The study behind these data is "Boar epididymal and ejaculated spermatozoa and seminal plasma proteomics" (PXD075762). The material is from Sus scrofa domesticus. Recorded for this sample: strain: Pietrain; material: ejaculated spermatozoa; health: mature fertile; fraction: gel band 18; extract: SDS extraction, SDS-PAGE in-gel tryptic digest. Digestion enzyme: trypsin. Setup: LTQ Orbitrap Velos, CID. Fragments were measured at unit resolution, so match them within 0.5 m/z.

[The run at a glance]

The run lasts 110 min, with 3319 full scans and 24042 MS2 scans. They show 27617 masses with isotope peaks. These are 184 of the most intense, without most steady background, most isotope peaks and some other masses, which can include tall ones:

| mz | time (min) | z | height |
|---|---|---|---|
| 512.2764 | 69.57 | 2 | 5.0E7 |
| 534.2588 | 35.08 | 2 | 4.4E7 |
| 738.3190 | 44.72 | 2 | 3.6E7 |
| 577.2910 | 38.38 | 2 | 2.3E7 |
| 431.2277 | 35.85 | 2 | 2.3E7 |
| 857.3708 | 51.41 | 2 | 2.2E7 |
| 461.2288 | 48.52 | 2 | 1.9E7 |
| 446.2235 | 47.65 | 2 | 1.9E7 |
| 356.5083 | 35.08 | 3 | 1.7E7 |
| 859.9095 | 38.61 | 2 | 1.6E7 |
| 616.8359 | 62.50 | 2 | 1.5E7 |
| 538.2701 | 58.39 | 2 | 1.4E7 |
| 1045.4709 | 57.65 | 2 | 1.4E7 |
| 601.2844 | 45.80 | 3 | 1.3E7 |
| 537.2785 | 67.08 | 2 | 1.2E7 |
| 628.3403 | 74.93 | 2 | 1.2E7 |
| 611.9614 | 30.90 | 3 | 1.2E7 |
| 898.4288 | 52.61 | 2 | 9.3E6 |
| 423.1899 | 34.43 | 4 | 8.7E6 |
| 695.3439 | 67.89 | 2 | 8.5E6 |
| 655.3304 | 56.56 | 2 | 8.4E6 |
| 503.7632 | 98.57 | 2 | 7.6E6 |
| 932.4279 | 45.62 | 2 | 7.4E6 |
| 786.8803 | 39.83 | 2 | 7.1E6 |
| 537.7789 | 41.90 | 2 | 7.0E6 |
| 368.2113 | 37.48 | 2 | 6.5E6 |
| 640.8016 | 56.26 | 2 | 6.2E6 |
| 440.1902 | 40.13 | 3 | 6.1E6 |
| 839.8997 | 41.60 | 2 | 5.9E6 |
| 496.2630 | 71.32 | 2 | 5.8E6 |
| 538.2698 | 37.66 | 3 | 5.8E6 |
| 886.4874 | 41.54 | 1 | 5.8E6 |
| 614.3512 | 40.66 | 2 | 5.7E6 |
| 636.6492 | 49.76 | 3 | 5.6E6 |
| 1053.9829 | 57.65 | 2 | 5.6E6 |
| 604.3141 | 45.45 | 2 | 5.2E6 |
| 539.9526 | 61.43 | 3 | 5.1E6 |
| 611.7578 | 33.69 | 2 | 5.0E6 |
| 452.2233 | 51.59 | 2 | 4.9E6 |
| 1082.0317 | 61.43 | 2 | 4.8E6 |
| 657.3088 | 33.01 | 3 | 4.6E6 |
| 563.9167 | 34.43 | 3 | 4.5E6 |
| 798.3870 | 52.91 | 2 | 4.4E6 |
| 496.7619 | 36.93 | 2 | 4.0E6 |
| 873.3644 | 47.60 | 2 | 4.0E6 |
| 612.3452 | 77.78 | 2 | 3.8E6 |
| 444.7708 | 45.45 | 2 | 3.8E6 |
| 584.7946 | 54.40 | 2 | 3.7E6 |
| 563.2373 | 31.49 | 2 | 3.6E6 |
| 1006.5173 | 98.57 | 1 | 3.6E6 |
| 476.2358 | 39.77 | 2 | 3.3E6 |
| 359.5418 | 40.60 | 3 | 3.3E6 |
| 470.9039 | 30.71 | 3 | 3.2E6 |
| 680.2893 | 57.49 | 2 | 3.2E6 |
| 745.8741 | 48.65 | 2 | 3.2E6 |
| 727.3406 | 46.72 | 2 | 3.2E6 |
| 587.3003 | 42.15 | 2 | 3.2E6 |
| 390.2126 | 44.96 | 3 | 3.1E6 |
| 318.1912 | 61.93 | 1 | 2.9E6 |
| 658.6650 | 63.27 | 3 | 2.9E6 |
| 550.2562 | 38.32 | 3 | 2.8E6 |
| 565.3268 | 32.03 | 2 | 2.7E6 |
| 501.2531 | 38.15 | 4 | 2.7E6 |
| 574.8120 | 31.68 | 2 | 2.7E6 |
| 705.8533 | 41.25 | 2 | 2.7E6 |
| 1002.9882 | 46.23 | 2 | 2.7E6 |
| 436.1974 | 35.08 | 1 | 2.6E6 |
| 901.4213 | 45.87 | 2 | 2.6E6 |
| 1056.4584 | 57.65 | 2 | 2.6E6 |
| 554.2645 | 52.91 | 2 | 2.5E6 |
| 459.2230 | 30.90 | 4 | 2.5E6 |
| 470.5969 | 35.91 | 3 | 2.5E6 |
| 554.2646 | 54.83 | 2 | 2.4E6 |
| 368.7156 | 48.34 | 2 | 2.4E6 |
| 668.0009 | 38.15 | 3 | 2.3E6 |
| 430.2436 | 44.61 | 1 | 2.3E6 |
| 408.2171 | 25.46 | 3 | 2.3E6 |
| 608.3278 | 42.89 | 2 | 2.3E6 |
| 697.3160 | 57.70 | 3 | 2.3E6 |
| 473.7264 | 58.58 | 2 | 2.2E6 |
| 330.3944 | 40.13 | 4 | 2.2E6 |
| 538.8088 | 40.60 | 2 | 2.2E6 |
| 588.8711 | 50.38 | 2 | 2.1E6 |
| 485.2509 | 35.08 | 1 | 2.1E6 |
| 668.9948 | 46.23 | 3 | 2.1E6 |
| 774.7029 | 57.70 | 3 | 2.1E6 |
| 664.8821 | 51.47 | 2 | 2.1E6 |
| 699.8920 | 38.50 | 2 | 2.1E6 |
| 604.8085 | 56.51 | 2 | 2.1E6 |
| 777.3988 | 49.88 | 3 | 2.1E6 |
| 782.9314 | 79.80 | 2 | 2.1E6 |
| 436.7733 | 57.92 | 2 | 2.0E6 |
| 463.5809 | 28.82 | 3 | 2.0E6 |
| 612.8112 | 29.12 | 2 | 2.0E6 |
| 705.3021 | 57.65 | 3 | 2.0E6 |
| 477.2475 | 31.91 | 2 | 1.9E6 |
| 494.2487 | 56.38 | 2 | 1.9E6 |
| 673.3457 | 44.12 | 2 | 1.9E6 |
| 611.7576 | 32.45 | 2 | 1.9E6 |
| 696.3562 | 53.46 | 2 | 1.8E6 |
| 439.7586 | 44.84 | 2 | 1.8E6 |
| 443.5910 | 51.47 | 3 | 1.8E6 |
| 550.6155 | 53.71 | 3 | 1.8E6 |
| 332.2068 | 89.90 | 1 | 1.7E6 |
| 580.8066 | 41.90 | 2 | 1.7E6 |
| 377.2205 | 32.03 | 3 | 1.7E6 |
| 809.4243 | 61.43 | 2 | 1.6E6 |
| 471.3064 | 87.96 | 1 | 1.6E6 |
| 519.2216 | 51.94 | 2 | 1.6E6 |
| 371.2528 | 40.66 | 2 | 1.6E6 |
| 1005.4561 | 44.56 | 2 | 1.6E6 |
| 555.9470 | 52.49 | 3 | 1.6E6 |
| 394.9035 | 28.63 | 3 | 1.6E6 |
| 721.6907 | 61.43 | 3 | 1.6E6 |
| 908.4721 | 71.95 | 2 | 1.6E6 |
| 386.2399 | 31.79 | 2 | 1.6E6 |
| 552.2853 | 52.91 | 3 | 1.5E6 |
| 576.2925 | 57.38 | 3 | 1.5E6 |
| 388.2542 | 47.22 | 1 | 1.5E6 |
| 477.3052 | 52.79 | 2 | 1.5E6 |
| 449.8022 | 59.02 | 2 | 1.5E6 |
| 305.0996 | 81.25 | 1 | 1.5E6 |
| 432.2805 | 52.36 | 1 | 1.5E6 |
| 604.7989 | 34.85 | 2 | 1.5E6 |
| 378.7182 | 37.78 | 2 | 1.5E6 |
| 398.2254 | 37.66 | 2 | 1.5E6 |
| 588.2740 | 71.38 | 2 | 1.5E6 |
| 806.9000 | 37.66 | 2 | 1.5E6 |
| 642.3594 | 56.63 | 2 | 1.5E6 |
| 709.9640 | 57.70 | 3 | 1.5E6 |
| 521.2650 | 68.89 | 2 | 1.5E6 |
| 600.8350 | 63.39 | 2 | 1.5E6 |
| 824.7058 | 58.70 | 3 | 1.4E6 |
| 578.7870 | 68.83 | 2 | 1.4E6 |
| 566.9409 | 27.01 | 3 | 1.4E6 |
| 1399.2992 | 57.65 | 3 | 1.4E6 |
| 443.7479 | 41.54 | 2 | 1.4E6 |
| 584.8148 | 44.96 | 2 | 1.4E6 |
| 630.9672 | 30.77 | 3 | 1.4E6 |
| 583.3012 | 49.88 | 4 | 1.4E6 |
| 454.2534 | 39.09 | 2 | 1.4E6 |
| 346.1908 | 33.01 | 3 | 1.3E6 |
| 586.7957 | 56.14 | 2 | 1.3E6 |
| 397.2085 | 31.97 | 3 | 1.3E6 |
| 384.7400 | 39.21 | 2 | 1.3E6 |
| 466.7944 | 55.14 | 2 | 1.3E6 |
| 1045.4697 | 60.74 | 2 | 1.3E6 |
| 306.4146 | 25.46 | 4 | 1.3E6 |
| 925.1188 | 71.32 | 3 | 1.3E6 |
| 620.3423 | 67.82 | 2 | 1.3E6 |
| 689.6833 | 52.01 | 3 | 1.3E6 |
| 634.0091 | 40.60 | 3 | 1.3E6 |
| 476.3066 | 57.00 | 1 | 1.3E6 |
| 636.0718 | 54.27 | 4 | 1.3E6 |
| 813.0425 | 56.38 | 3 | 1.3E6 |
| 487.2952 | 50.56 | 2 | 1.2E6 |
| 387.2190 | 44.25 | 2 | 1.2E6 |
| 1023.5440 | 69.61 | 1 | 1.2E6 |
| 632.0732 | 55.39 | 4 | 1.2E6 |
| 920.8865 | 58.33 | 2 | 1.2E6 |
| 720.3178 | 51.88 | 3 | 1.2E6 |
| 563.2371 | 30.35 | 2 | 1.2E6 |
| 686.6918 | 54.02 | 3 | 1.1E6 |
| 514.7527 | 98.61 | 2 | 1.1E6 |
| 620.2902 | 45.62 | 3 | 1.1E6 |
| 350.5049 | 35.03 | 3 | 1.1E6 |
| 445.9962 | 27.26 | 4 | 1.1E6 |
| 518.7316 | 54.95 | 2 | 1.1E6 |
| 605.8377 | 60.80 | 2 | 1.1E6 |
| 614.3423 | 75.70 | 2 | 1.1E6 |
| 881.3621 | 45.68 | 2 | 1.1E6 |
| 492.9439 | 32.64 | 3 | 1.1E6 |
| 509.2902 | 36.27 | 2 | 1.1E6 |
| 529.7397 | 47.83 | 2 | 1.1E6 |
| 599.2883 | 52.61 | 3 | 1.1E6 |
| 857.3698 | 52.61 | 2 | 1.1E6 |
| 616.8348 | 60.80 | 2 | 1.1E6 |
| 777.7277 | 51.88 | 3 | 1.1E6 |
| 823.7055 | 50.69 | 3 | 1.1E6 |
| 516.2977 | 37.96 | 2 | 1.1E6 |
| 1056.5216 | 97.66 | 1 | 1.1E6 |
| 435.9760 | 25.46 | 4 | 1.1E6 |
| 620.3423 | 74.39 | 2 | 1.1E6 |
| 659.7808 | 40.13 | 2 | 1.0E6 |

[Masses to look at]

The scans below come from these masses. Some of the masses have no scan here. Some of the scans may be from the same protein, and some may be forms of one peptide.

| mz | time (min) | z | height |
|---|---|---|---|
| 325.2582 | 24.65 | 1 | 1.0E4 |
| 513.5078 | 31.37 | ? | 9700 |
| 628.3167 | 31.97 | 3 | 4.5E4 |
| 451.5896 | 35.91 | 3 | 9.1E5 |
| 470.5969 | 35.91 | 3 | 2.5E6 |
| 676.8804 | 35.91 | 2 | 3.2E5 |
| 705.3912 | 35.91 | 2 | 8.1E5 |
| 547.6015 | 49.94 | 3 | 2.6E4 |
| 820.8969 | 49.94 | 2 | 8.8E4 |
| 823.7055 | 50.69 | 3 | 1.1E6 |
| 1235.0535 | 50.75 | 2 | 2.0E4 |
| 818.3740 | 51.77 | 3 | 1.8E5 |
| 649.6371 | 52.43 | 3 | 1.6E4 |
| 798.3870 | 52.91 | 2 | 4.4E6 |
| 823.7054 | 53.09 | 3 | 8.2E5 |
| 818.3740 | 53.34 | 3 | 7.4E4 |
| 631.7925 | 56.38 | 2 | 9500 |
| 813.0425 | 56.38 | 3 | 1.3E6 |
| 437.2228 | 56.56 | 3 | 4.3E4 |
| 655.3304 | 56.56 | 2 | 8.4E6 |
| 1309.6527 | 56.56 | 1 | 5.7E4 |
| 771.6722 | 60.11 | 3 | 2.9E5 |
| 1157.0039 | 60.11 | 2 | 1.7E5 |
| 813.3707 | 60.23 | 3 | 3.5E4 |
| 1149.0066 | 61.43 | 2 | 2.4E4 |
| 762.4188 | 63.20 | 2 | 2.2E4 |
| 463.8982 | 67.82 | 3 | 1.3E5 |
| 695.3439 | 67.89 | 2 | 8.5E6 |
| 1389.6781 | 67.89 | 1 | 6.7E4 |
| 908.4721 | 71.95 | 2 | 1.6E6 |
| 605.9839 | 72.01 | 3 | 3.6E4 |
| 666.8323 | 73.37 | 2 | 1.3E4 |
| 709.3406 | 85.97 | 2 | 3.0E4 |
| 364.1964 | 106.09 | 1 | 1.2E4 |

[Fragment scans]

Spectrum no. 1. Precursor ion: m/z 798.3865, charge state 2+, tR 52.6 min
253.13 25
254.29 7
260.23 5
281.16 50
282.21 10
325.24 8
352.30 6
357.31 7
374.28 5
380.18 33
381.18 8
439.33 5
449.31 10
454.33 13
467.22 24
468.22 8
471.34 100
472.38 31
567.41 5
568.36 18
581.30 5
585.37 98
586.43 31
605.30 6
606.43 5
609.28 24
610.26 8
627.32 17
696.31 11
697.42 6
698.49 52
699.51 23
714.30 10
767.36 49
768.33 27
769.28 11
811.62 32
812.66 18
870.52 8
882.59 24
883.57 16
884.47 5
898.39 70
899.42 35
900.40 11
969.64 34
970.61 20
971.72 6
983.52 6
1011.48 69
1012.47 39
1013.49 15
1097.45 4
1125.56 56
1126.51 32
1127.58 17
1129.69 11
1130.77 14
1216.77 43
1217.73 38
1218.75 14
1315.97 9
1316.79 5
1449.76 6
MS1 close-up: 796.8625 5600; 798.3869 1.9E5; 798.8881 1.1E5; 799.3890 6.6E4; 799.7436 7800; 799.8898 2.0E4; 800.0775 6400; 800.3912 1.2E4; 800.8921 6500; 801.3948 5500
Likeliest peptide: C[Pyro-carbamidomethyl]HVSC[Carbamidomethyl]SALLNPNLK
Assignment confidence: likely, 75%
Fragment ions: 260.23: y2; 374.28: y3; 471.34: y4; 585.37: y5; 698.49: y6; 811.62: y7; 882.59: y8; 969.64: y9; 1129.69: y10; 1216.77: y11; 281.16: b2; 380.18: b3; 467.22: b4; 627.32: b5; 714.30: b6; 898.39: b8; 1011.48: b9; 1125.56: b10; 1449.76: b13; 357.31: y3-17; 454.33: y4-17; 567.41: y5-18; 568.36: y5-17; 449.31: b4-18; 609.28: b5-18; 696.31: b6-18; 767.36: b7-18; 253.13: a2; 352.30: a3; 439.33: a4; 983.52: a9; 1097.45: a10; 381.18: b3+i; 468.22: b4+i; 472.38: y4+i; 586.43: y5+i; 610.26: b5-18+i; 697.42: b6-18+i; 699.51: y6+i; 768.33: b7-18+i; 812.66: y7+i; 883.57: y8+i; 899.42: b8+i; 970.61: y9+i; 1012.47: b9+i; 1126.51: b10+i; 1217.73: y11+i

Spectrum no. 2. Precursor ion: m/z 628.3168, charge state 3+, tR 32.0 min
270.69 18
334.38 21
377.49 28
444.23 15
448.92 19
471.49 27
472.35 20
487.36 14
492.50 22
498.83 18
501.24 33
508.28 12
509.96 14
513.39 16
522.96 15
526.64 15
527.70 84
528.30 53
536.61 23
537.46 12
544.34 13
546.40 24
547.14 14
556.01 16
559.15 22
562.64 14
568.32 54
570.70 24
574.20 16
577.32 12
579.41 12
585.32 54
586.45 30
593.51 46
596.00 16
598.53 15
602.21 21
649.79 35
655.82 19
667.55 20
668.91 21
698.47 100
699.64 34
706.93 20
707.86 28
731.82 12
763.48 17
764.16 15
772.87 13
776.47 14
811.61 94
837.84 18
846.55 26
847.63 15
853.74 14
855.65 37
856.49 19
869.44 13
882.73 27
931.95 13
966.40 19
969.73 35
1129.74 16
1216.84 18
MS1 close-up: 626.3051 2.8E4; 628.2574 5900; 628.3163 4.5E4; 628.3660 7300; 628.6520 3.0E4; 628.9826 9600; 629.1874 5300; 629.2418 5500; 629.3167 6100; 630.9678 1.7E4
Likeliest peptide: NRC[Carbamidomethyl]HVSC[Carbamidomethyl]SALLNPNLK
Assignment confidence: near certain, 99%
Fragment ions: 471.49: y4; 585.32: y5; 698.47: y6; 811.61: y7; 882.73: y8; 969.73: y9; 1129.74: y10; 1216.84: y11; 568.32: b4; 667.55: b5; 334.38: b5(2+); 501.24: b8(2+); 593.51: b10(2+); 649.79: b11(2+); 706.93: b12(2+); 492.50: b8-18(2+); 699.64: y6+i

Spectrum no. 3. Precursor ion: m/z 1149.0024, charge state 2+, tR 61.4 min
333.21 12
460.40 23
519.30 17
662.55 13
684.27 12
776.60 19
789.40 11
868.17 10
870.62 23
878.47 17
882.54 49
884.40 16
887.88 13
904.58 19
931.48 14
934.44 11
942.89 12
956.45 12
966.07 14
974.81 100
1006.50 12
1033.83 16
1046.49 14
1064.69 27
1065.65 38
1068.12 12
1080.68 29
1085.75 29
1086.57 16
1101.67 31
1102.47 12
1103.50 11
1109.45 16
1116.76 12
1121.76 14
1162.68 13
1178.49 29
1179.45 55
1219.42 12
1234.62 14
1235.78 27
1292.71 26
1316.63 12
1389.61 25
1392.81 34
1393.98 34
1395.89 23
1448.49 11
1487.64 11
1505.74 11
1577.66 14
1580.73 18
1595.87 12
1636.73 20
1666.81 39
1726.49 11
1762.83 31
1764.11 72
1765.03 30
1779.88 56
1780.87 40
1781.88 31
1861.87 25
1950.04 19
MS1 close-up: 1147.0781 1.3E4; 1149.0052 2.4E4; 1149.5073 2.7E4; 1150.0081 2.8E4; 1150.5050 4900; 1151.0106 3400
Likeliest peptide: GM[Oxidation]GAW[Oxidation]PSWTLNC[Carbamidomethyl]QNSDTLAR
Assignment confidence: long shot, 35%
Other contenders: GM[Oxidation]GAWPSW[Oxidation]TLNC[Carbamidomethyl]QNSDTLAR - long shot, 20%; GM[Oxidation]GAWP[Oxidation]SWTLNC[Carbamidomethyl]QNSDTLAR - long shot, 5%
These differ only in where the modification sits.
Fragment ions for the first candidate: 460.40: y4; 662.55: y6; 776.60: y7; 904.58: y8; 1064.69: y9; 1178.49: y10; 1392.81: y12; 1762.83: y15; 333.21: b4; 1006.50: b9; 1393.98: b12; 1046.49: y9-18; 1101.67: b10-18; 1102.47: b10-18+i

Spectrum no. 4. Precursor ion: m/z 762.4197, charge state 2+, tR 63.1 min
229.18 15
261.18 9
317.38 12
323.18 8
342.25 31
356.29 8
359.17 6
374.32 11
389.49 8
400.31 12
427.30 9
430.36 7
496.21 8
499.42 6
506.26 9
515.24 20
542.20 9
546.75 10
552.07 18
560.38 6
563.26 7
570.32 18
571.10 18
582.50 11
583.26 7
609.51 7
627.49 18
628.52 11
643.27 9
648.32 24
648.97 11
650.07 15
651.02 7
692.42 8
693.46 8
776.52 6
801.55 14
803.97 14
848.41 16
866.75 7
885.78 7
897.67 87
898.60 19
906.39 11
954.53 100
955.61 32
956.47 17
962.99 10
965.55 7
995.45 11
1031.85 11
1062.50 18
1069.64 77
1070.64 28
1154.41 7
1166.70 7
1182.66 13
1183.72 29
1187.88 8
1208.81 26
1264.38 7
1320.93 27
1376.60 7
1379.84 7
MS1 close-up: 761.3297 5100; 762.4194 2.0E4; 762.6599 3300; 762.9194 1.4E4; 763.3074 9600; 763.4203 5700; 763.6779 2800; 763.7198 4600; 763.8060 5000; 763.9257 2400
Likeliest peptide: VELLDGPPGSEIIGK
Assignment confidence: near certain, 99%
Fragment ions: 317.38: y3; 430.36: y4; 897.67: y9; 954.53: y10; 1069.64: y11; 1182.66: y12; 229.18: b2; 342.25: b3; 570.32: b5; 627.49: b6; 965.55: b10; 1320.93: b13; 609.51: b6-18; 427.30: a4; 898.60: y9+i; 955.61: y10+i; 1070.64: y11+i

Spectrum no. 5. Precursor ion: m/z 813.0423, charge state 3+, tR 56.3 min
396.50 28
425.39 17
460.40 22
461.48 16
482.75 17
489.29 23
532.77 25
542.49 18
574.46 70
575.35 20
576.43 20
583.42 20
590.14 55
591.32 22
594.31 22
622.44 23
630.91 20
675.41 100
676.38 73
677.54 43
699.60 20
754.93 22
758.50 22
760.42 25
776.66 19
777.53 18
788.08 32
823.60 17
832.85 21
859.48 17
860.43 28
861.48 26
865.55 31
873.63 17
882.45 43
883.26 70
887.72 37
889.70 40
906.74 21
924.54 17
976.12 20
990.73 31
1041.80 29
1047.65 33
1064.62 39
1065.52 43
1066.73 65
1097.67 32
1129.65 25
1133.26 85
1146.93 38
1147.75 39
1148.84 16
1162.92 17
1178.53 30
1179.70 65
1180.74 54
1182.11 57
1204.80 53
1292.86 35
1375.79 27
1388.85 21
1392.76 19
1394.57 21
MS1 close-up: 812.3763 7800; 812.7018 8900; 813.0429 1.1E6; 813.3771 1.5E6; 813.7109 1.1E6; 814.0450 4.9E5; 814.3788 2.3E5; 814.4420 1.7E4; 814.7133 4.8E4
Likeliest peptide: unknown

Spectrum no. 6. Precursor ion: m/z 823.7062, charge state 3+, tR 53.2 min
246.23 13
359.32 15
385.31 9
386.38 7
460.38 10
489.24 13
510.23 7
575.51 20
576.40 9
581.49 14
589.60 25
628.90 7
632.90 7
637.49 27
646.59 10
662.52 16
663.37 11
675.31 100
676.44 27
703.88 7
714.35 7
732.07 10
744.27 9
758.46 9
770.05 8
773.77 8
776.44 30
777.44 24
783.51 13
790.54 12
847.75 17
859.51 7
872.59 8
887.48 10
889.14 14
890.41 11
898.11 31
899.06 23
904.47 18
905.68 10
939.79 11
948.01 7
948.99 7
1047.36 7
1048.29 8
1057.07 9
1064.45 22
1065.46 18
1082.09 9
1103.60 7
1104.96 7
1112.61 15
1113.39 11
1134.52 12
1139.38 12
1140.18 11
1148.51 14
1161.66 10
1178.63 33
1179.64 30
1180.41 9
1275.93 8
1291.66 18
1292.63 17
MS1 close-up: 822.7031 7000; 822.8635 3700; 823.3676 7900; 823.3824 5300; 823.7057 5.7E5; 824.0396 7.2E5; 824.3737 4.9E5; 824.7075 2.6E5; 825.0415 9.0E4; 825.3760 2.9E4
Likeliest peptide: RGM[Oxidation]GAWPSW[Dioxidation]TLNC[Carbamidomethyl]QNSDTLAR
Assignment confidence: likely, 80%
Other contenders: RGMGAW[Oxidation]PSW[Dioxidation]TLNC[Carbamidomethyl]QNSDTLAR - long shot, 5%
These differ only in where the modification sits.
Fragment ions for the first candidate: 246.23: y2; 359.32: y3; 460.38: y4; 575.51: y5; 662.52: y6; 776.44: y7; 904.47: y8; 1064.45: y9; 1178.63: y10; 898.11: y15(2+); 489.24: b5; 675.31: b6; 859.51: b8; 783.51: b13(2+); 847.75: b14(2+); 948.01: b16(2+); 1112.61: b19(2+); 758.46: y7-18; 887.48: y8-17; 889.14: y15-18(2+); 1103.60: b19-18(2+); 637.49: b11-18(2+) or y11-18(2+); 646.59: y11(2+) or b11(2+); 1291.66: y11 or b11; 576.40: y5+i; 676.44: b6+i; 1065.46: y9+i; 1179.64: y10+i

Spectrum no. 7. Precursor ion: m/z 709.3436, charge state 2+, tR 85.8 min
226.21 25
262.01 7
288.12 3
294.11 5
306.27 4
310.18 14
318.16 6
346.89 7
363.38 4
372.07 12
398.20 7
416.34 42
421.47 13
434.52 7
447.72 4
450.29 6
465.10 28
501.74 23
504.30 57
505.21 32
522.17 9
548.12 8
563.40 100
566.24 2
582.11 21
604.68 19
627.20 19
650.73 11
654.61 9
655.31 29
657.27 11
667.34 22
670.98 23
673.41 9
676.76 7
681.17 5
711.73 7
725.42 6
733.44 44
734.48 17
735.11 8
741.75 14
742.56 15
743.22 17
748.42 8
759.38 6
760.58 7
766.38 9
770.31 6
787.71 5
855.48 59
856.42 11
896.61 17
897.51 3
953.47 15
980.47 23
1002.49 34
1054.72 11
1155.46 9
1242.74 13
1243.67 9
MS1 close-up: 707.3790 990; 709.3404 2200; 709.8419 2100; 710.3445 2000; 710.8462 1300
Likeliest peptide: [Formyl]-GDYTGYGLFQIR
Assignment confidence: very likely, 85%
Fragment ions: 288.12: y2; 416.34: y3; 563.40: y4; 733.44: y6; 896.61: y7; 953.47: y8; 1054.72: y9; 465.10: b4; 522.17: b5; 742.56: b7; 855.48: b8; 1002.49: b9; 398.20: y3-18; 504.30: b5-18; 667.34: b6-18; 734.48: y6+i; 856.42: b8+i; 897.51: y7+i

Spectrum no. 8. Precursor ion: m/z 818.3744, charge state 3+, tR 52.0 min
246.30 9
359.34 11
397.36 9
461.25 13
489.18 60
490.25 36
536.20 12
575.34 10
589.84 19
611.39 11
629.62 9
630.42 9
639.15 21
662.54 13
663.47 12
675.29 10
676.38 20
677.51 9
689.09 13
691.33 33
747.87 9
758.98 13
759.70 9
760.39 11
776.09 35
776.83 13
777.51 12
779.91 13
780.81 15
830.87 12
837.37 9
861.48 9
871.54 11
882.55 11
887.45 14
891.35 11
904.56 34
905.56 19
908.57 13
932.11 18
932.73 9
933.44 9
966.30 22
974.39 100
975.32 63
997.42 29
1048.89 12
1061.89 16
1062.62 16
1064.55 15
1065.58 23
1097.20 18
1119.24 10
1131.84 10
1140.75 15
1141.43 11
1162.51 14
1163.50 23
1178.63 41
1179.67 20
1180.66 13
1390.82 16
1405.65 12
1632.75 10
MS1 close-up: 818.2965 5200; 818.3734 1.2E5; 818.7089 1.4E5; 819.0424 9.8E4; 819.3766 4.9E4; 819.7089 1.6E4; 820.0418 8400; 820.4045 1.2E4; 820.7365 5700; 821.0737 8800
Likeliest peptide: RGMGAW[Dioxidation]PSWTLNC[Carbamidomethyl]QNSDTLAR
Assignment confidence: toss-up, 45%
Other contenders: RGM[Dioxidation]GAWPSWTLNC[Carbamidomethyl]QNSDTLAR - toss-up, 40%
These differ only in where the modification sits.
Fragment ions for the first candidate: 246.30: y2; 359.34: y3; 575.34: y5; 662.54: y6; 904.56: y8; 1064.55: y9; 1178.63: y10; 589.84: y10(2+); 691.33: b6; 1162.51: b10; 997.42: b17(2+); 629.62: b11-18(2+); 760.39: a7; 887.45: y8-17 or b15-18(2+); 905.56: y8+i; 1179.67: y10+i

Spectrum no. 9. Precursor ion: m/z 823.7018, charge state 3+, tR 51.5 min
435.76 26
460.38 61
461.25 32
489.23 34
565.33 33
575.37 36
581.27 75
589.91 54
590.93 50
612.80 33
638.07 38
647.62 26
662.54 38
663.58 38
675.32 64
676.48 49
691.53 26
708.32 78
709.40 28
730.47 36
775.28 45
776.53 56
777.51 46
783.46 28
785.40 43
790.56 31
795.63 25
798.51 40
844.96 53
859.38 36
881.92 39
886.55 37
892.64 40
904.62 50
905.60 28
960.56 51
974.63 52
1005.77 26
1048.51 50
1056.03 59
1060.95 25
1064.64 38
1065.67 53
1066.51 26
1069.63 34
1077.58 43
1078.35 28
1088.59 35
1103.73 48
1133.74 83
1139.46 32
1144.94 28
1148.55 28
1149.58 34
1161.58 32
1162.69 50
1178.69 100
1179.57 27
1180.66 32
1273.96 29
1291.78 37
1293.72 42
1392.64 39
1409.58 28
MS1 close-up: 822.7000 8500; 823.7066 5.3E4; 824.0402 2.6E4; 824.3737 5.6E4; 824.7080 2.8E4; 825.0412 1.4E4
Likeliest peptide: RGM[Oxidation]GAWPSW[Dioxidation]TLNC[Carbamidomethyl]QNSDTLAR
Assignment confidence: likely, 75%
Other contenders: RGM[Oxidation]GAW[Dioxidation]PSWTLNC[Carbamidomethyl]QNSDTLAR - long shot, 5%; RGMGAW[Oxidation]PSW[Dioxidation]TLNC[Carbamidomethyl]QNSDTLAR - long shot, 5%
These differ only in where the modification sits.
Fragment ions for the first candidate: 460.38: y4; 575.37: y5; 662.54: y6; 776.53: y7; 1064.64: y9; 1392.64: y12; 489.23: b5; 675.32: b6; 859.38: b8; 1077.58: b9; 783.46: b13(2+); 1005.77: b17(2+); 1056.03: b18(2+); 589.91: y10(2+) or b10(2+); 904.62: y8 or b15(2+); 1178.69: y10 or b10; 1291.78: y11 or b11

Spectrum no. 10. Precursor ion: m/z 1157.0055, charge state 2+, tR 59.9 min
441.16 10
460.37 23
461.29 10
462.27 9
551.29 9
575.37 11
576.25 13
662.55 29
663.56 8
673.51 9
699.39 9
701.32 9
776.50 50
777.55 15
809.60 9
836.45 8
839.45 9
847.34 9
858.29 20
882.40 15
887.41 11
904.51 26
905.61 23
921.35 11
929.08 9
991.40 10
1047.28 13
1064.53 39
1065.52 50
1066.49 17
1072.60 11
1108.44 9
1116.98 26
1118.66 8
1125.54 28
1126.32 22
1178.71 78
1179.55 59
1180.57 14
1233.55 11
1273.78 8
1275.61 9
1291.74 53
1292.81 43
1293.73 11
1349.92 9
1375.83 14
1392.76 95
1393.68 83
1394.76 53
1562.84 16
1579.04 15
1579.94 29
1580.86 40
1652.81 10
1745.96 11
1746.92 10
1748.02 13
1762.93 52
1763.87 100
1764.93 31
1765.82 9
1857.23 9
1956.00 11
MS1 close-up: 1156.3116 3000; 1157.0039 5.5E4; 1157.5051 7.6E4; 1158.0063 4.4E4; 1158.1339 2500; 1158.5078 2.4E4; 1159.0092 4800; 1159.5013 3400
Likeliest peptide: GM[Oxidation]GAW[Dioxidation]PSWTLNC[Carbamidomethyl]QNSDTLAR
Assignment confidence: very likely, 85%
Fragment ions: 460.37: y4; 575.37: y5; 662.55: y6; 776.50: y7; 904.51: y8; 1064.53: y9; 1178.71: y10; 1291.74: y11; 1392.76: y12; 1762.93: y15; 551.29: b5; 921.35: b8; 1273.78: y11-18; 1745.96: y15-17; 663.56: y6+i; 777.55: y7+i; 1179.55: y10+i; 1292.81: y11+i; 1393.68: y12+i; 1746.92: y15-17+i

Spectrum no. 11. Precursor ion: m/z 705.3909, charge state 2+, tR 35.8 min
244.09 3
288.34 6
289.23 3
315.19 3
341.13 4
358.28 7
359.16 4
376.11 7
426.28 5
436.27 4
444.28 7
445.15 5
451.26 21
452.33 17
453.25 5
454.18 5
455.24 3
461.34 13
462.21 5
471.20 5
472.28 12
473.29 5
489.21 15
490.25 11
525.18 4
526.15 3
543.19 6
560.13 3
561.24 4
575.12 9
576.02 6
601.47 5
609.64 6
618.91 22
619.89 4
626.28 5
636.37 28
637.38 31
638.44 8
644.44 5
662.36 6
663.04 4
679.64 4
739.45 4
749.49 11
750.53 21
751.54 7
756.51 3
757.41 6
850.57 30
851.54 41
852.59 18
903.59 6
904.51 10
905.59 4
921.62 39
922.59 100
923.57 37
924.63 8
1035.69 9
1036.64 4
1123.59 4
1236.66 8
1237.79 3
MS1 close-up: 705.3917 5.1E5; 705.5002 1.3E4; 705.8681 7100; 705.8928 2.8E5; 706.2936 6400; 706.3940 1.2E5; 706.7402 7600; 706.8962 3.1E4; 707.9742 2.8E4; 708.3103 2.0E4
Likeliest peptide: SSSNIATIK[Carbamidomethyl]YLR
Assignment confidence: likely, 75%
Fragment ions: 288.34: y2; 451.26: y3; 636.37: y4; 749.49: y5; 850.57: y6; 921.62: y7; 575.12: y9(2+); 376.11: b4; 489.21: b5; 560.13: b6; 903.59: y7-18; 904.51: y7-17; 244.09: b3-18; 471.20: b5-18; 472.28: b5-17; 543.19: b6-17; 756.51: b8-18; 757.41: b8-17; 461.34: y7(2+) or a5; 473.29: b5-17+i; 905.59: y7-17+i

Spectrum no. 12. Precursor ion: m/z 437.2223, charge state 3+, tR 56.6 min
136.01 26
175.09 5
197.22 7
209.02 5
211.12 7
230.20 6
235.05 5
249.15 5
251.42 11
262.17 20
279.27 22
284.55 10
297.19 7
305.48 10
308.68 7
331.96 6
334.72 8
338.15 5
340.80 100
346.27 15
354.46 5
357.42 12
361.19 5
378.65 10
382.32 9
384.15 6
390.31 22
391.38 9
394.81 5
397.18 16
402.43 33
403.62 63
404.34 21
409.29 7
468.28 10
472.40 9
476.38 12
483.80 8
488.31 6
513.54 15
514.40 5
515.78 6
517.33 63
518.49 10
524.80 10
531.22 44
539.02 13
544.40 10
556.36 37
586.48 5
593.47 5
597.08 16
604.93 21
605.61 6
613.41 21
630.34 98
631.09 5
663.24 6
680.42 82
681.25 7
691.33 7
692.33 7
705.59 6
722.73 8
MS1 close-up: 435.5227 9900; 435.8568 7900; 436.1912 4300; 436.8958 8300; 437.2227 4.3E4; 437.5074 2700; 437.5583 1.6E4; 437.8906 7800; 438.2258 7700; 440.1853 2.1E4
Likeliest peptide: FNPTAVYDNLR
Assignment confidence: near certain, 99%
Fragment ions: 175.09: y1; 402.43: y3; 517.33: y4; 680.42: y5; 340.80: y5(2+); 390.31: y6(2+); 476.38: y8(2+); 524.80: y9(2+); 262.17: b2; 531.22: b5; 630.34: b6; 397.18: b7(2+); 136.01: immonium Y; 518.49: y4+i; 681.25: y5+i

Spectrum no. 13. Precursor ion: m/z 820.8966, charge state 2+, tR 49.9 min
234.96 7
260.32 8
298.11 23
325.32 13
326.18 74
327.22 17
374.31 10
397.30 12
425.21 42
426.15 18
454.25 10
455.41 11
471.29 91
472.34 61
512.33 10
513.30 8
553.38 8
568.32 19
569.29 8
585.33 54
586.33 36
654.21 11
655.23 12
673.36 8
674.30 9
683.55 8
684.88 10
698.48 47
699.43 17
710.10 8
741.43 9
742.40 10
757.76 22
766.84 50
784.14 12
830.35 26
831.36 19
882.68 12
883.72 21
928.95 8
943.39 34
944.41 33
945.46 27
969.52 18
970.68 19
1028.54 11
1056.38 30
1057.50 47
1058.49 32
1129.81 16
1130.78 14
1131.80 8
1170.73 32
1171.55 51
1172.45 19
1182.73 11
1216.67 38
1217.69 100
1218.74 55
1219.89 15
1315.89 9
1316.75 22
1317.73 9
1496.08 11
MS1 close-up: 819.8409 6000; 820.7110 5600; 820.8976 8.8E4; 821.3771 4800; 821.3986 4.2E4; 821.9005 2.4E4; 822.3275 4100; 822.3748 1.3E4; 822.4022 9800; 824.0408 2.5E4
Relative to scan 2, the neutral mass is about 242.15 Da lighter. Shared peaks include that scan's y4, y5, y6, y8, y9 and y11. Moved by the same mass: scan 2's b4 to 326.18 (b2 here), b5 to 425.21 (b3 here).
Likeliest peptide: [Formyl]-C[Carbamidomethyl]HVSC[Carbamidomethyl]SALLNPNLK
Assignment confidence: very likely, 85%
Fragment ions: 260.32: y2; 374.31: y3; 471.29: y4; 585.33: y5; 698.48: y6; 882.68: y8; 969.52: y9; 1216.67: y11; 1315.89: y12; 326.18: b2; 425.21: b3; 512.33: b4; 830.35: b7; 943.39: b8; 1056.38: b9; 454.25: y4-17; 568.32: y5-17; 654.21: b5-18; 655.23: b5-17; 741.43: b6-18; 298.11: a2; 397.30: a3; 1028.54: a9; 569.29: y5-17+i; 699.43: y6+i

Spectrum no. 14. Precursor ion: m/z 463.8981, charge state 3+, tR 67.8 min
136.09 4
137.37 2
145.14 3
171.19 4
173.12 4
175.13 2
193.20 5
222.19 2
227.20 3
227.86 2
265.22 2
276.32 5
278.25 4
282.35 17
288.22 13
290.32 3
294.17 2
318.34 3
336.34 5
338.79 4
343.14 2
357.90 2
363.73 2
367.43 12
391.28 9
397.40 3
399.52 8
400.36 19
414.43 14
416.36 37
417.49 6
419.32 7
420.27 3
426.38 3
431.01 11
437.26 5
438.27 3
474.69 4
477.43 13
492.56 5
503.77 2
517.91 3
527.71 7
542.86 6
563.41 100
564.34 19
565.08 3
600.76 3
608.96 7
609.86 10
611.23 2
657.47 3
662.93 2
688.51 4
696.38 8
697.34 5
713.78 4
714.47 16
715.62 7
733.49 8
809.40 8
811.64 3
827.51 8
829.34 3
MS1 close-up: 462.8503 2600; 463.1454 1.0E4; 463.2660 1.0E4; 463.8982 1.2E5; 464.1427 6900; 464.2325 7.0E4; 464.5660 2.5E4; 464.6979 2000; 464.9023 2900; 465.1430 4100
Relative to scan 7, this peptide measures about 28.00 Da lighter. Shared peaks include that scan's y2, y3, y4 and y6. Moved by the same mass: that scan's b4 to 437.26, b7 to 714.47, b8 to 827.51.
Likeliest peptide: GDYTGYGLFQIR
Assignment confidence: near certain, 99%
Fragment ions: 175.13: y1; 288.22: y2; 416.36: y3; 563.41: y4; 282.35: y4(2+); 733.49: y6; 367.43: y6(2+); 477.43: y8(2+); 173.12: b2; 437.26: b4; 714.47: b7; 827.51: b8; 414.43: b8(2+); 696.38: b7-18; 809.40: b8-18; 145.14: a2; 136.09: immonium Y; 417.49: y3+i; 564.34: y4+i; 697.34: b7-18+i; 715.62: b7+i

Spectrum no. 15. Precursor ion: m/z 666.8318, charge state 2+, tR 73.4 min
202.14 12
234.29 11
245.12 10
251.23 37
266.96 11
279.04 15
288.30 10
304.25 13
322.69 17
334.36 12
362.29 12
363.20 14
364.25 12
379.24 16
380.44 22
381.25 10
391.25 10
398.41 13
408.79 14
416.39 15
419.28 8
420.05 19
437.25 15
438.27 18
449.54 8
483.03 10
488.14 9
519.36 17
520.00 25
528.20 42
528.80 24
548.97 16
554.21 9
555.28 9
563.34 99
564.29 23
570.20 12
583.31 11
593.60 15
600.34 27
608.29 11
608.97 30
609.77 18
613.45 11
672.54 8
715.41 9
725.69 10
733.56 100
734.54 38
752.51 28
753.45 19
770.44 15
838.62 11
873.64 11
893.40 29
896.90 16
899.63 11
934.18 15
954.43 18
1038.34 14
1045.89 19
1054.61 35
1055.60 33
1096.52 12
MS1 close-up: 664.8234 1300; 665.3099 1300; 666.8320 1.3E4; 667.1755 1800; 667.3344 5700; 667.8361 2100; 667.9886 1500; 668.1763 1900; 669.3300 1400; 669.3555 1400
Relative to scan 14, the neutral mass is about 57.02 Da lighter. Recurring here: that scan's y2, y3, y4 and y6. Moved by the same mass: that scan's b4 to 380.44 (b3 here), b8 to 770.44 (b7 here).
Likeliest peptide: DYTGYGLFQIR
Assignment confidence: near certain, 99%
Fragment ions: 288.30: y2; 416.39: y3; 563.34: y4; 733.56: y6; 1054.61: y9; 528.20: y9(2+); 279.04: b2; 380.44: b3; 437.25: b4; 600.34: b5; 770.44: b7; 398.41: y3-18; 362.29: b3-18; 419.28: b4-18; 752.51: b7-18; 251.23: a2; 564.29: y4+i; 734.54: y6+i

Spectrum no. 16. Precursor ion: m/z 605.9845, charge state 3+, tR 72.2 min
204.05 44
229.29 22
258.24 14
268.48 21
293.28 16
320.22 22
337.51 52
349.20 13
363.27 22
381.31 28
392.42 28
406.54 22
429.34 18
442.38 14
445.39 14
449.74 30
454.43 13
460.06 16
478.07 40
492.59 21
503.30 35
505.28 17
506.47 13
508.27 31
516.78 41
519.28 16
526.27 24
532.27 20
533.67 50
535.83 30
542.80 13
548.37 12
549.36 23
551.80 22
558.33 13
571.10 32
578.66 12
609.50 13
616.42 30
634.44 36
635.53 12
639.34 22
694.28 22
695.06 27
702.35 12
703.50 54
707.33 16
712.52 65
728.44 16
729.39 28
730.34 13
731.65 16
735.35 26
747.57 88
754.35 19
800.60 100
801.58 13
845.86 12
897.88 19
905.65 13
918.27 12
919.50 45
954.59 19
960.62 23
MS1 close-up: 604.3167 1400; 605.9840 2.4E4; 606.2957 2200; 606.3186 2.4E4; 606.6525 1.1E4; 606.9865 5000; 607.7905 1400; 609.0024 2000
Against scan 4, this peptide measures about 292.11 Da heavier. Shared peaks include scan 4's y10. Moved by the same mass: scan 4's b3 to 634.44 (b5 here), b6 to 919.50 (b8 here).
Likeliest peptide: EYVELLDGPPGSEIIGK
Assignment confidence: near certain, 99%
Fragment ions: 204.05: y2; 703.50: y7; 800.60: y8; 449.74: y9(2+); 954.59: y10; 478.07: y10(2+); 293.28: b2; 634.44: b5; 747.57: b6; 919.50: b8; 694.28: b13(2+); 503.30: b4-18; 616.42: b5-18; 635.53: b5+i; 801.58: y8+i

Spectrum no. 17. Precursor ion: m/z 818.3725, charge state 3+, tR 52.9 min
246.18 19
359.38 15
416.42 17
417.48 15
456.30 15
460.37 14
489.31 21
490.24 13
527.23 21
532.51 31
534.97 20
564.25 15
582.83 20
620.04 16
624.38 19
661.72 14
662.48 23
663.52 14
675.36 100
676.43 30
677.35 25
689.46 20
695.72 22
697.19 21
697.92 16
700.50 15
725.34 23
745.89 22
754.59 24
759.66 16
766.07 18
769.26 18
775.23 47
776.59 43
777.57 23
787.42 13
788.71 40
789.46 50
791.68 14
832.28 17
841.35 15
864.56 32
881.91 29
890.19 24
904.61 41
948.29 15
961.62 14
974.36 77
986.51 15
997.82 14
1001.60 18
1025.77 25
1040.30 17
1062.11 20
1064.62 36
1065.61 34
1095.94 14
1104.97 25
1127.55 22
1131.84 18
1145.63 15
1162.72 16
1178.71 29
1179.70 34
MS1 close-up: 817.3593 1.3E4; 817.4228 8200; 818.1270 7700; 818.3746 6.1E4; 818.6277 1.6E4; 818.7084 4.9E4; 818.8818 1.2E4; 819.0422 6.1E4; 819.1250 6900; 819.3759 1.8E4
Likeliest peptide: RGM[Oxidation]GAWPSW[Oxidation]TLNC[Carbamidomethyl]QNSDTLAR
Assignment confidence: toss-up, 45%
Other contenders: RGM[Oxidation]GAWP[Oxidation]SWTLNC[Carbamidomethyl]QNSDTLAR - long shot, 15%; RGMGAW[Oxidation]PSW[Oxidation]TLNC[Carbamidomethyl]QNSDTLAR - long shot, 5%
These differ only in where the modification sits.
Fragment ions for the first candidate: 246.18: y2; 359.38: y3; 460.37: y4; 662.48: y6; 776.59: y7; 904.61: y8; 1064.62: y9; 1178.71: y10; 697.19: y12(2+); 890.19: y15(2+); 489.31: b5; 675.36: b6; 1162.72: b10; 695.72: b12(2+); 775.23: b13(2+); 997.82: b17(2+); 676.43: b6+i; 777.57: y7+i

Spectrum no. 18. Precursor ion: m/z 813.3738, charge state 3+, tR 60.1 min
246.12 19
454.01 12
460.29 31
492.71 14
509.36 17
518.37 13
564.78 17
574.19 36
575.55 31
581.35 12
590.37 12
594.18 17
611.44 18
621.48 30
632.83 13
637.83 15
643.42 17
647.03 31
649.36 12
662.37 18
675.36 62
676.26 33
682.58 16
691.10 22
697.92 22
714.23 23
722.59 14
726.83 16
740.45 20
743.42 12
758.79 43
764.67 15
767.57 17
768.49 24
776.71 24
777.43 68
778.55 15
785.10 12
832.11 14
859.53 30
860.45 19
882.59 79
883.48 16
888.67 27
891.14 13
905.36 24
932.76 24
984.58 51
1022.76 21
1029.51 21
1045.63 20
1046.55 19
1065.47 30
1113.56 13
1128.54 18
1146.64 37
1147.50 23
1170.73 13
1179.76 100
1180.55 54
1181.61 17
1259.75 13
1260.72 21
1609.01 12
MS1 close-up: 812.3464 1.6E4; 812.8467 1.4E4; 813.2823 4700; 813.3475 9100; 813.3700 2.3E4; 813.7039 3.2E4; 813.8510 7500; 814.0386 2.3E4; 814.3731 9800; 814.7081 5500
Against scan 10, this peptide measures about 125.10 Da heavier. Shared peaks include scan 10's y4, y5 and y6.
Likeliest peptide: RGM[Oxidation]GAWPSWTLNC[Carbamidomethyl]QN[Deamidated]SDTLAR
Assignment confidence: likely, 65%
Other contenders: RGMGAW[Oxidation]PSWTLNC[Carbamidomethyl]QN[Deamidated]SDTLAR - long shot, 20%; RGM[Oxidation]GAWPSWTLNC[Carbamidomethyl]Q[Deamidated]NSDTLAR - long shot, 15%
These differ only in where the modification sits.
Fragment ions for the first candidate: 246.12: y2; 460.29: y4; 575.55: y5; 662.37: y6; 777.43: y7; 905.36: y8; 1065.47: y9; 1179.76: y10; 590.37: y10(2+); 647.03: y11(2+); 882.59: y15(2+); 675.36: b6; 859.53: b8; 1045.63: b9; 1146.64: b10; 574.19: b10(2+); 1259.75: b11; 767.57: b13(2+); 932.76: b16(2+); 581.35: y10-18(2+); 1128.54: b10-18; 564.78: b10-18(2+); 621.48: b11-18(2+); 676.26: b6+i; 778.55: y7+i; 860.45: b8+i; 1147.50: b10+i

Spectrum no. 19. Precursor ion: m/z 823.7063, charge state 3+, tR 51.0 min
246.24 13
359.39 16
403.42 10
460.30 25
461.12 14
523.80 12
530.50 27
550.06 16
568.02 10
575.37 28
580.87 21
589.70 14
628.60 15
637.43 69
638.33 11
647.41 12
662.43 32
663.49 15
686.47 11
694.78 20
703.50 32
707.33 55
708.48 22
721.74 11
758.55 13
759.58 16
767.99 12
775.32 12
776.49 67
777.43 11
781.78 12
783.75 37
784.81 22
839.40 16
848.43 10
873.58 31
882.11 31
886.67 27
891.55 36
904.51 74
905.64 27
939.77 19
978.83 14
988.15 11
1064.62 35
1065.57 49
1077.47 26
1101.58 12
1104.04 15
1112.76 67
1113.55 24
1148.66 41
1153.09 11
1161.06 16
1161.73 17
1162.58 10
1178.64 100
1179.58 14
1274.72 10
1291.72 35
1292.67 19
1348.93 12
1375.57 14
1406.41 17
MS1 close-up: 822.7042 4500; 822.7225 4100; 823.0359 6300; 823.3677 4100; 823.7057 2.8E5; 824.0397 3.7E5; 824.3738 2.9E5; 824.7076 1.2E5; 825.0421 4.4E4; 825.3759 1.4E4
Relative to scan 10, the neutral mass is about 156.10 Da heavier. The peaks in common include that scan's y4, y5, y6, y7, y8 and y9. Shifted by that mass: scan 10's b5 to 707.33 (b6 here), b8 to 1077.47 (b9 here).
Likeliest peptide: RGM[Oxidation]GAW[Dioxidation]PSWTLNC[Carbamidomethyl]QNSDTLAR
Assignment confidence: very likely, 85%
Fragment ions: 246.24: y2; 359.39: y3; 460.30: y4; 575.37: y5; 662.43: y6; 776.49: y7; 904.51: y8; 1064.62: y9; 882.11: y15(2+); 707.33: b6; 891.55: b8; 1077.47: b9; 703.50: b12(2+); 783.75: b13(2+); 1112.76: b19(2+); 758.55: y7-18; 580.87: b10-18(2+) or y10-18(2+); 589.70: b10(2+) or y10(2+); 637.43: b11-18(2+) or y11-18(2+); 1178.64: y10 or b10; 1291.72: y11 or b11; 663.49: y6+i; 708.48: b6+i; 777.43: y7+i; 905.64: y8+i

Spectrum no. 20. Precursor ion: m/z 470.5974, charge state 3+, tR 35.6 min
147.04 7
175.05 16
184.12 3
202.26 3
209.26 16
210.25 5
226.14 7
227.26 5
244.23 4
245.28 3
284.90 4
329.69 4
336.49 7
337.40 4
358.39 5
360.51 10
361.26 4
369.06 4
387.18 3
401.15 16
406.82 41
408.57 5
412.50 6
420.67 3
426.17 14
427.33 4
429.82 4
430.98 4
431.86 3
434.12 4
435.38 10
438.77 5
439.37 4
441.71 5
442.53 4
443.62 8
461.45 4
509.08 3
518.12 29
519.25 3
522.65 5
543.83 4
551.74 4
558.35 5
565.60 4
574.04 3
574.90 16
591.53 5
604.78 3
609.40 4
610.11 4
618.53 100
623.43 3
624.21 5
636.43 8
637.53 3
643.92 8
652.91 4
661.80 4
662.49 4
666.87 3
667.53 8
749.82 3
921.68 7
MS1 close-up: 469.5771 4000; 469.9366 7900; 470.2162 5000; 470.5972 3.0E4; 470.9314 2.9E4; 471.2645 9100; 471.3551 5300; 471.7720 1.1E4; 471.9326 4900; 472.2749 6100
Likeliest peptide: SSSNIATIK[Carbamidomethyl]YLR
Assignment confidence: very likely, 90%
Fragment ions: 636.43: y4; 426.17: y6(2+); 921.68: y7; 518.12: y8(2+); 574.90: y9(2+); 406.82: y10-18(3+); 147.04: a2; 175.05: y1 or b2; 618.53: y10(2+) or b11(2+); 637.53: y4+i

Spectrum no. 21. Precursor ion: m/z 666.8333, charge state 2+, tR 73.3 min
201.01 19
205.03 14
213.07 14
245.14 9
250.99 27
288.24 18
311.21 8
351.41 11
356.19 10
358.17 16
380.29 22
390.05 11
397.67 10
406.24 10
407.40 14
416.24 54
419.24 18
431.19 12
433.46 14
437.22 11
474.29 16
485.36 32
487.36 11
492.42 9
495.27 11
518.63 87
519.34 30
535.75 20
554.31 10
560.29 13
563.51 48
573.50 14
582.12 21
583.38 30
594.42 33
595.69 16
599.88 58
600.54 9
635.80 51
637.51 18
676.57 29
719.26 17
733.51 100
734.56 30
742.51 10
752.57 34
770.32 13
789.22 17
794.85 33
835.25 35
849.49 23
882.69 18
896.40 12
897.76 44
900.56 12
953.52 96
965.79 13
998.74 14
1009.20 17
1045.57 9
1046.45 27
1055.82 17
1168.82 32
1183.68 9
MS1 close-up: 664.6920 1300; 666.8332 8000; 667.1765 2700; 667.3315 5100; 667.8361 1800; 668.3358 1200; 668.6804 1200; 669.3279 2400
Same precursor as scan 15 and at about the same time. Shared peaks include that scan's b3, b4, b7, y2, y3, y4 and y6.
Likeliest peptide: DYTGYGLFQIR
Assignment confidence: near certain, 99%
Fragment ions: 288.24: y2; 416.24: y3; 563.51: y4; 676.57: y5; 733.51: y6; 896.40: y7; 953.52: y8; 380.29: b3; 437.22: b4; 770.32: b7; 1045.57: b9; 419.24: b4-18; 250.99: a2; 734.56: y6+i

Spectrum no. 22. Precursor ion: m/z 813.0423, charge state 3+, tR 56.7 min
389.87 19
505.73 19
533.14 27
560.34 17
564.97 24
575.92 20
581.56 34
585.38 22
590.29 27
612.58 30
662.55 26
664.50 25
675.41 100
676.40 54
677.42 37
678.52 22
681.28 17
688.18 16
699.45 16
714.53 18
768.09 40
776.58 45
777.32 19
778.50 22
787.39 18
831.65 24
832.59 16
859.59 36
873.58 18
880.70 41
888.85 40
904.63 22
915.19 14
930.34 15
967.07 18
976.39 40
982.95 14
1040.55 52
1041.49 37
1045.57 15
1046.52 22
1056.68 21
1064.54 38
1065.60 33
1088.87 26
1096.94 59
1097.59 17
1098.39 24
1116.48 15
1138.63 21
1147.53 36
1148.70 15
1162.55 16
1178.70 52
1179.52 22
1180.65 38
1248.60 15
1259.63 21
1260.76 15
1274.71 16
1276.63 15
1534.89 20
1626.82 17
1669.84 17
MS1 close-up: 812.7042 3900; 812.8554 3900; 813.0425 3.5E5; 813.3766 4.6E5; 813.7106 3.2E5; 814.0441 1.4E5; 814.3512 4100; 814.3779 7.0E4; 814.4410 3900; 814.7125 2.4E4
Against scan 19, this peptide measures about 31.99 Da lighter. Recurring here: that scan's y6, y7, y8 and y9. Moved by the same mass, divided by the ion's charge: scan 19's b6 to 675.41, b8 to 859.59, b9 to 1045.57, b19(2+) to 1096.94.
Likeliest peptide: RGM[Oxidation]GAWPSWTLNC[Carbamidomethyl]QNSDTLAR
Assignment confidence: toss-up, 60%
Other contenders: RGMGAW[Oxidation]PSWTLNC[Carbamidomethyl]QNSDTLAR - long shot, 25%
These differ only in where the modification sits.
Fragment ions for the first candidate: 662.55: y6; 776.58: y7; 904.63: y8; 1064.54: y9; 533.14: y9(2+); 1178.70: y10; 675.41: b6; 859.59: b8; 1045.57: b9; 1259.63: b11; 831.65: b14(2+); 888.85: b15(2+); 1096.94: b19(2+); 1046.52: y9-18; 1274.71: y11-17; 564.97: b10-18(2+); 676.40: b6+i; 1179.52: y10+i; 1260.76: b11+i

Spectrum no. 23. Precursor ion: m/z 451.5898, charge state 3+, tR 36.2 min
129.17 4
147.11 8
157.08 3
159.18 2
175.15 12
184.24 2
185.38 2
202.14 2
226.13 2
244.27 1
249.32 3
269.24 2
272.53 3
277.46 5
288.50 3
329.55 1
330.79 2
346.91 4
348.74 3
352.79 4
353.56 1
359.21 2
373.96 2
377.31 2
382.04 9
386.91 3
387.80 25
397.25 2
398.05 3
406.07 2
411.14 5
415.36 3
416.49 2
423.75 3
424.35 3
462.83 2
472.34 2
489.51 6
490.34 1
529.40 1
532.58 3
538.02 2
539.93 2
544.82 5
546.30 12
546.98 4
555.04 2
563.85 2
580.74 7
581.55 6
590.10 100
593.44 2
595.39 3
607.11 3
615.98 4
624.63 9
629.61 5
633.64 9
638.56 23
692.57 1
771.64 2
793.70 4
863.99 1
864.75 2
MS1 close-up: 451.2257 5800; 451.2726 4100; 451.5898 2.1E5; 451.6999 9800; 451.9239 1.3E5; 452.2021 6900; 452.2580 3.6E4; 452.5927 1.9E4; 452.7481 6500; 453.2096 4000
Likeliest peptide: SSSNIATIKYLR
Assignment confidence: near certain, 99%
Fragment ions: 288.50: y2; 793.70: y6; 546.30: y9(2+); 633.64: y11(2+); 387.80: b8(2+); 624.63: y11-18(2+); 147.11: a2; 175.15: y1 or b2; 590.10: y10(2+) or b11(2+)

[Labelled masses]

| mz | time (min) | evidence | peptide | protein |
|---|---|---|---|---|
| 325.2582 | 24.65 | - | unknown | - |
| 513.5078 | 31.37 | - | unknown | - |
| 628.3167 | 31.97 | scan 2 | NRC[Carbamidomethyl]HVSC[Carbamidomethyl]SALLNPNLK | LYZL4 |
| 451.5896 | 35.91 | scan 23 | SSSNIATIKYLR | Carbohydrate-binding protein AWN (P26776) |
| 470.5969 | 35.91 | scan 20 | SSSNIATIK[Carbamidomethyl]YLR | Carbohydrate-binding protein AWN (P26776) |
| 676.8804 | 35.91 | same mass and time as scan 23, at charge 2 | SSSNIATIKYLR | Carbohydrate-binding protein AWN (P26776) |
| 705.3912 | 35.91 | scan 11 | SSSNIATIK[Carbamidomethyl]YLR (uncertain) | Carbohydrate-binding protein AWN (P26776), if the peptide is right |
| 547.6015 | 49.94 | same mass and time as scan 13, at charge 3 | [Formyl]-C[Carbamidomethyl]HVSC[Carbamidomethyl]SALLNPNLK | LYZL4 |
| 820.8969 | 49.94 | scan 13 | [Formyl]-C[Carbamidomethyl]HVSC[Carbamidomethyl]SALLNPNLK | LYZL4 |
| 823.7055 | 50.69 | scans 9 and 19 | RGM[Oxidation]GAW[Dioxidation]PSWTLNC[Carbamidomethyl]QNSDTLAR | LYZL4 |
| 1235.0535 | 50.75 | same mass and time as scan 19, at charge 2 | RGM[Oxidation]GAW[Dioxidation]PSWTLNC[Carbamidomethyl]QNSDTLAR | LYZL4 |
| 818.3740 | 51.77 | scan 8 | RGMGAW[Dioxidation]PSWTLNC[Carbamidomethyl]QNSDTLAR (site uncertain) | LYZL4 |
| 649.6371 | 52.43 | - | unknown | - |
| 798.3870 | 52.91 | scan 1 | C[Pyro-carbamidomethyl]HVSC[Carbamidomethyl]SALLNPNLK (uncertain) | LYZL4, if the peptide is right |
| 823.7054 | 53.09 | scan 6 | RGM[Oxidation]GAWPSW[Dioxidation]TLNC[Carbamidomethyl]QNSDTLAR (site uncertain) | LYZL4 |
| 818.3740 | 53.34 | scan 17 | RGM[Oxidation]GAWPSW[Oxidation]TLNC[Carbamidomethyl]QNSDTLAR (only a guess) | LYZL4, if the peptide is right |
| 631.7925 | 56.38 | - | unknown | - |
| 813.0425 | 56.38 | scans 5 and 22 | RGM[Oxidation]GAWPSWTLNC[Carbamidomethyl]QNSDTLAR (site uncertain) | LYZL4 |
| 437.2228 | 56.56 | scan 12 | FNPTAVYDNLR | LYZL4 |
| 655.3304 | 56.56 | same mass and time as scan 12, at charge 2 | FNPTAVYDNLR | LYZL4 |
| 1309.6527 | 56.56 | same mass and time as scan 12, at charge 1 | FNPTAVYDNLR | LYZL4 |
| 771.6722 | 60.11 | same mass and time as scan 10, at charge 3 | GM[Oxidation]GAW[Dioxidation]PSWTLNC[Carbamidomethyl]QNSDTLAR | LYZL4 |
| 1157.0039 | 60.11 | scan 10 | GM[Oxidation]GAW[Dioxidation]PSWTLNC[Carbamidomethyl]QNSDTLAR | LYZL4 |
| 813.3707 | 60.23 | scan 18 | RGM[Oxidation]GAWPSWTLNC[Carbamidomethyl]QN[Deamidated]SDTLAR (site uncertain) | LYZL4 |
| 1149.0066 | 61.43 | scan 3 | GM[Oxidation]GAW[Oxidation]PSWTLNC[Carbamidomethyl]QNSDTLAR (only a guess) | LYZL4, if the peptide is right |
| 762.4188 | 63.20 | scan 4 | VELLDGPPGSEIIGK | Carbohydrate-binding protein AWN (P26776) |
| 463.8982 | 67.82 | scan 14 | GDYTGYGLFQIR | LYZL4 |
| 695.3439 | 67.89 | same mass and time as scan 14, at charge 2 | GDYTGYGLFQIR | LYZL4 |
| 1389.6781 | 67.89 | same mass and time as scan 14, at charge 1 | GDYTGYGLFQIR | LYZL4 |
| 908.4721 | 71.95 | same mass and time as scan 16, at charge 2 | EYVELLDGPPGSEIIGK | Carbohydrate-binding protein AWN (P26776) |
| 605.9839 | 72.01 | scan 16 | EYVELLDGPPGSEIIGK | Carbohydrate-binding protein AWN (P26776) |
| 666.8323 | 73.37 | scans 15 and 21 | DYTGYGLFQIR | LYZL4 |
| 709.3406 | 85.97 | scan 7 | [Formyl]-GDYTGYGLFQIR | LYZL4 |
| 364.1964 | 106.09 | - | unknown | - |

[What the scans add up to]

- Scans 2, 6, 7, 8, 9, 10, 12, 13, 14, 15, 18, 19, 21 and 22: 7 peptides of Lysozyme like 4 (LYZL4, A0A8D1GZ77). These scans cover residues 57-79, 89-104 and 118-138 of its 145 residues. Scans 1, 3 and 17 may belong here too.
- Scans 4, 16, 20 and 23: 3 peptides of Carbohydrate-binding protein AWN (P26776). These scans cover residues 76-92 and 103-114 of its 153 residues. Scan 11 may belong here too.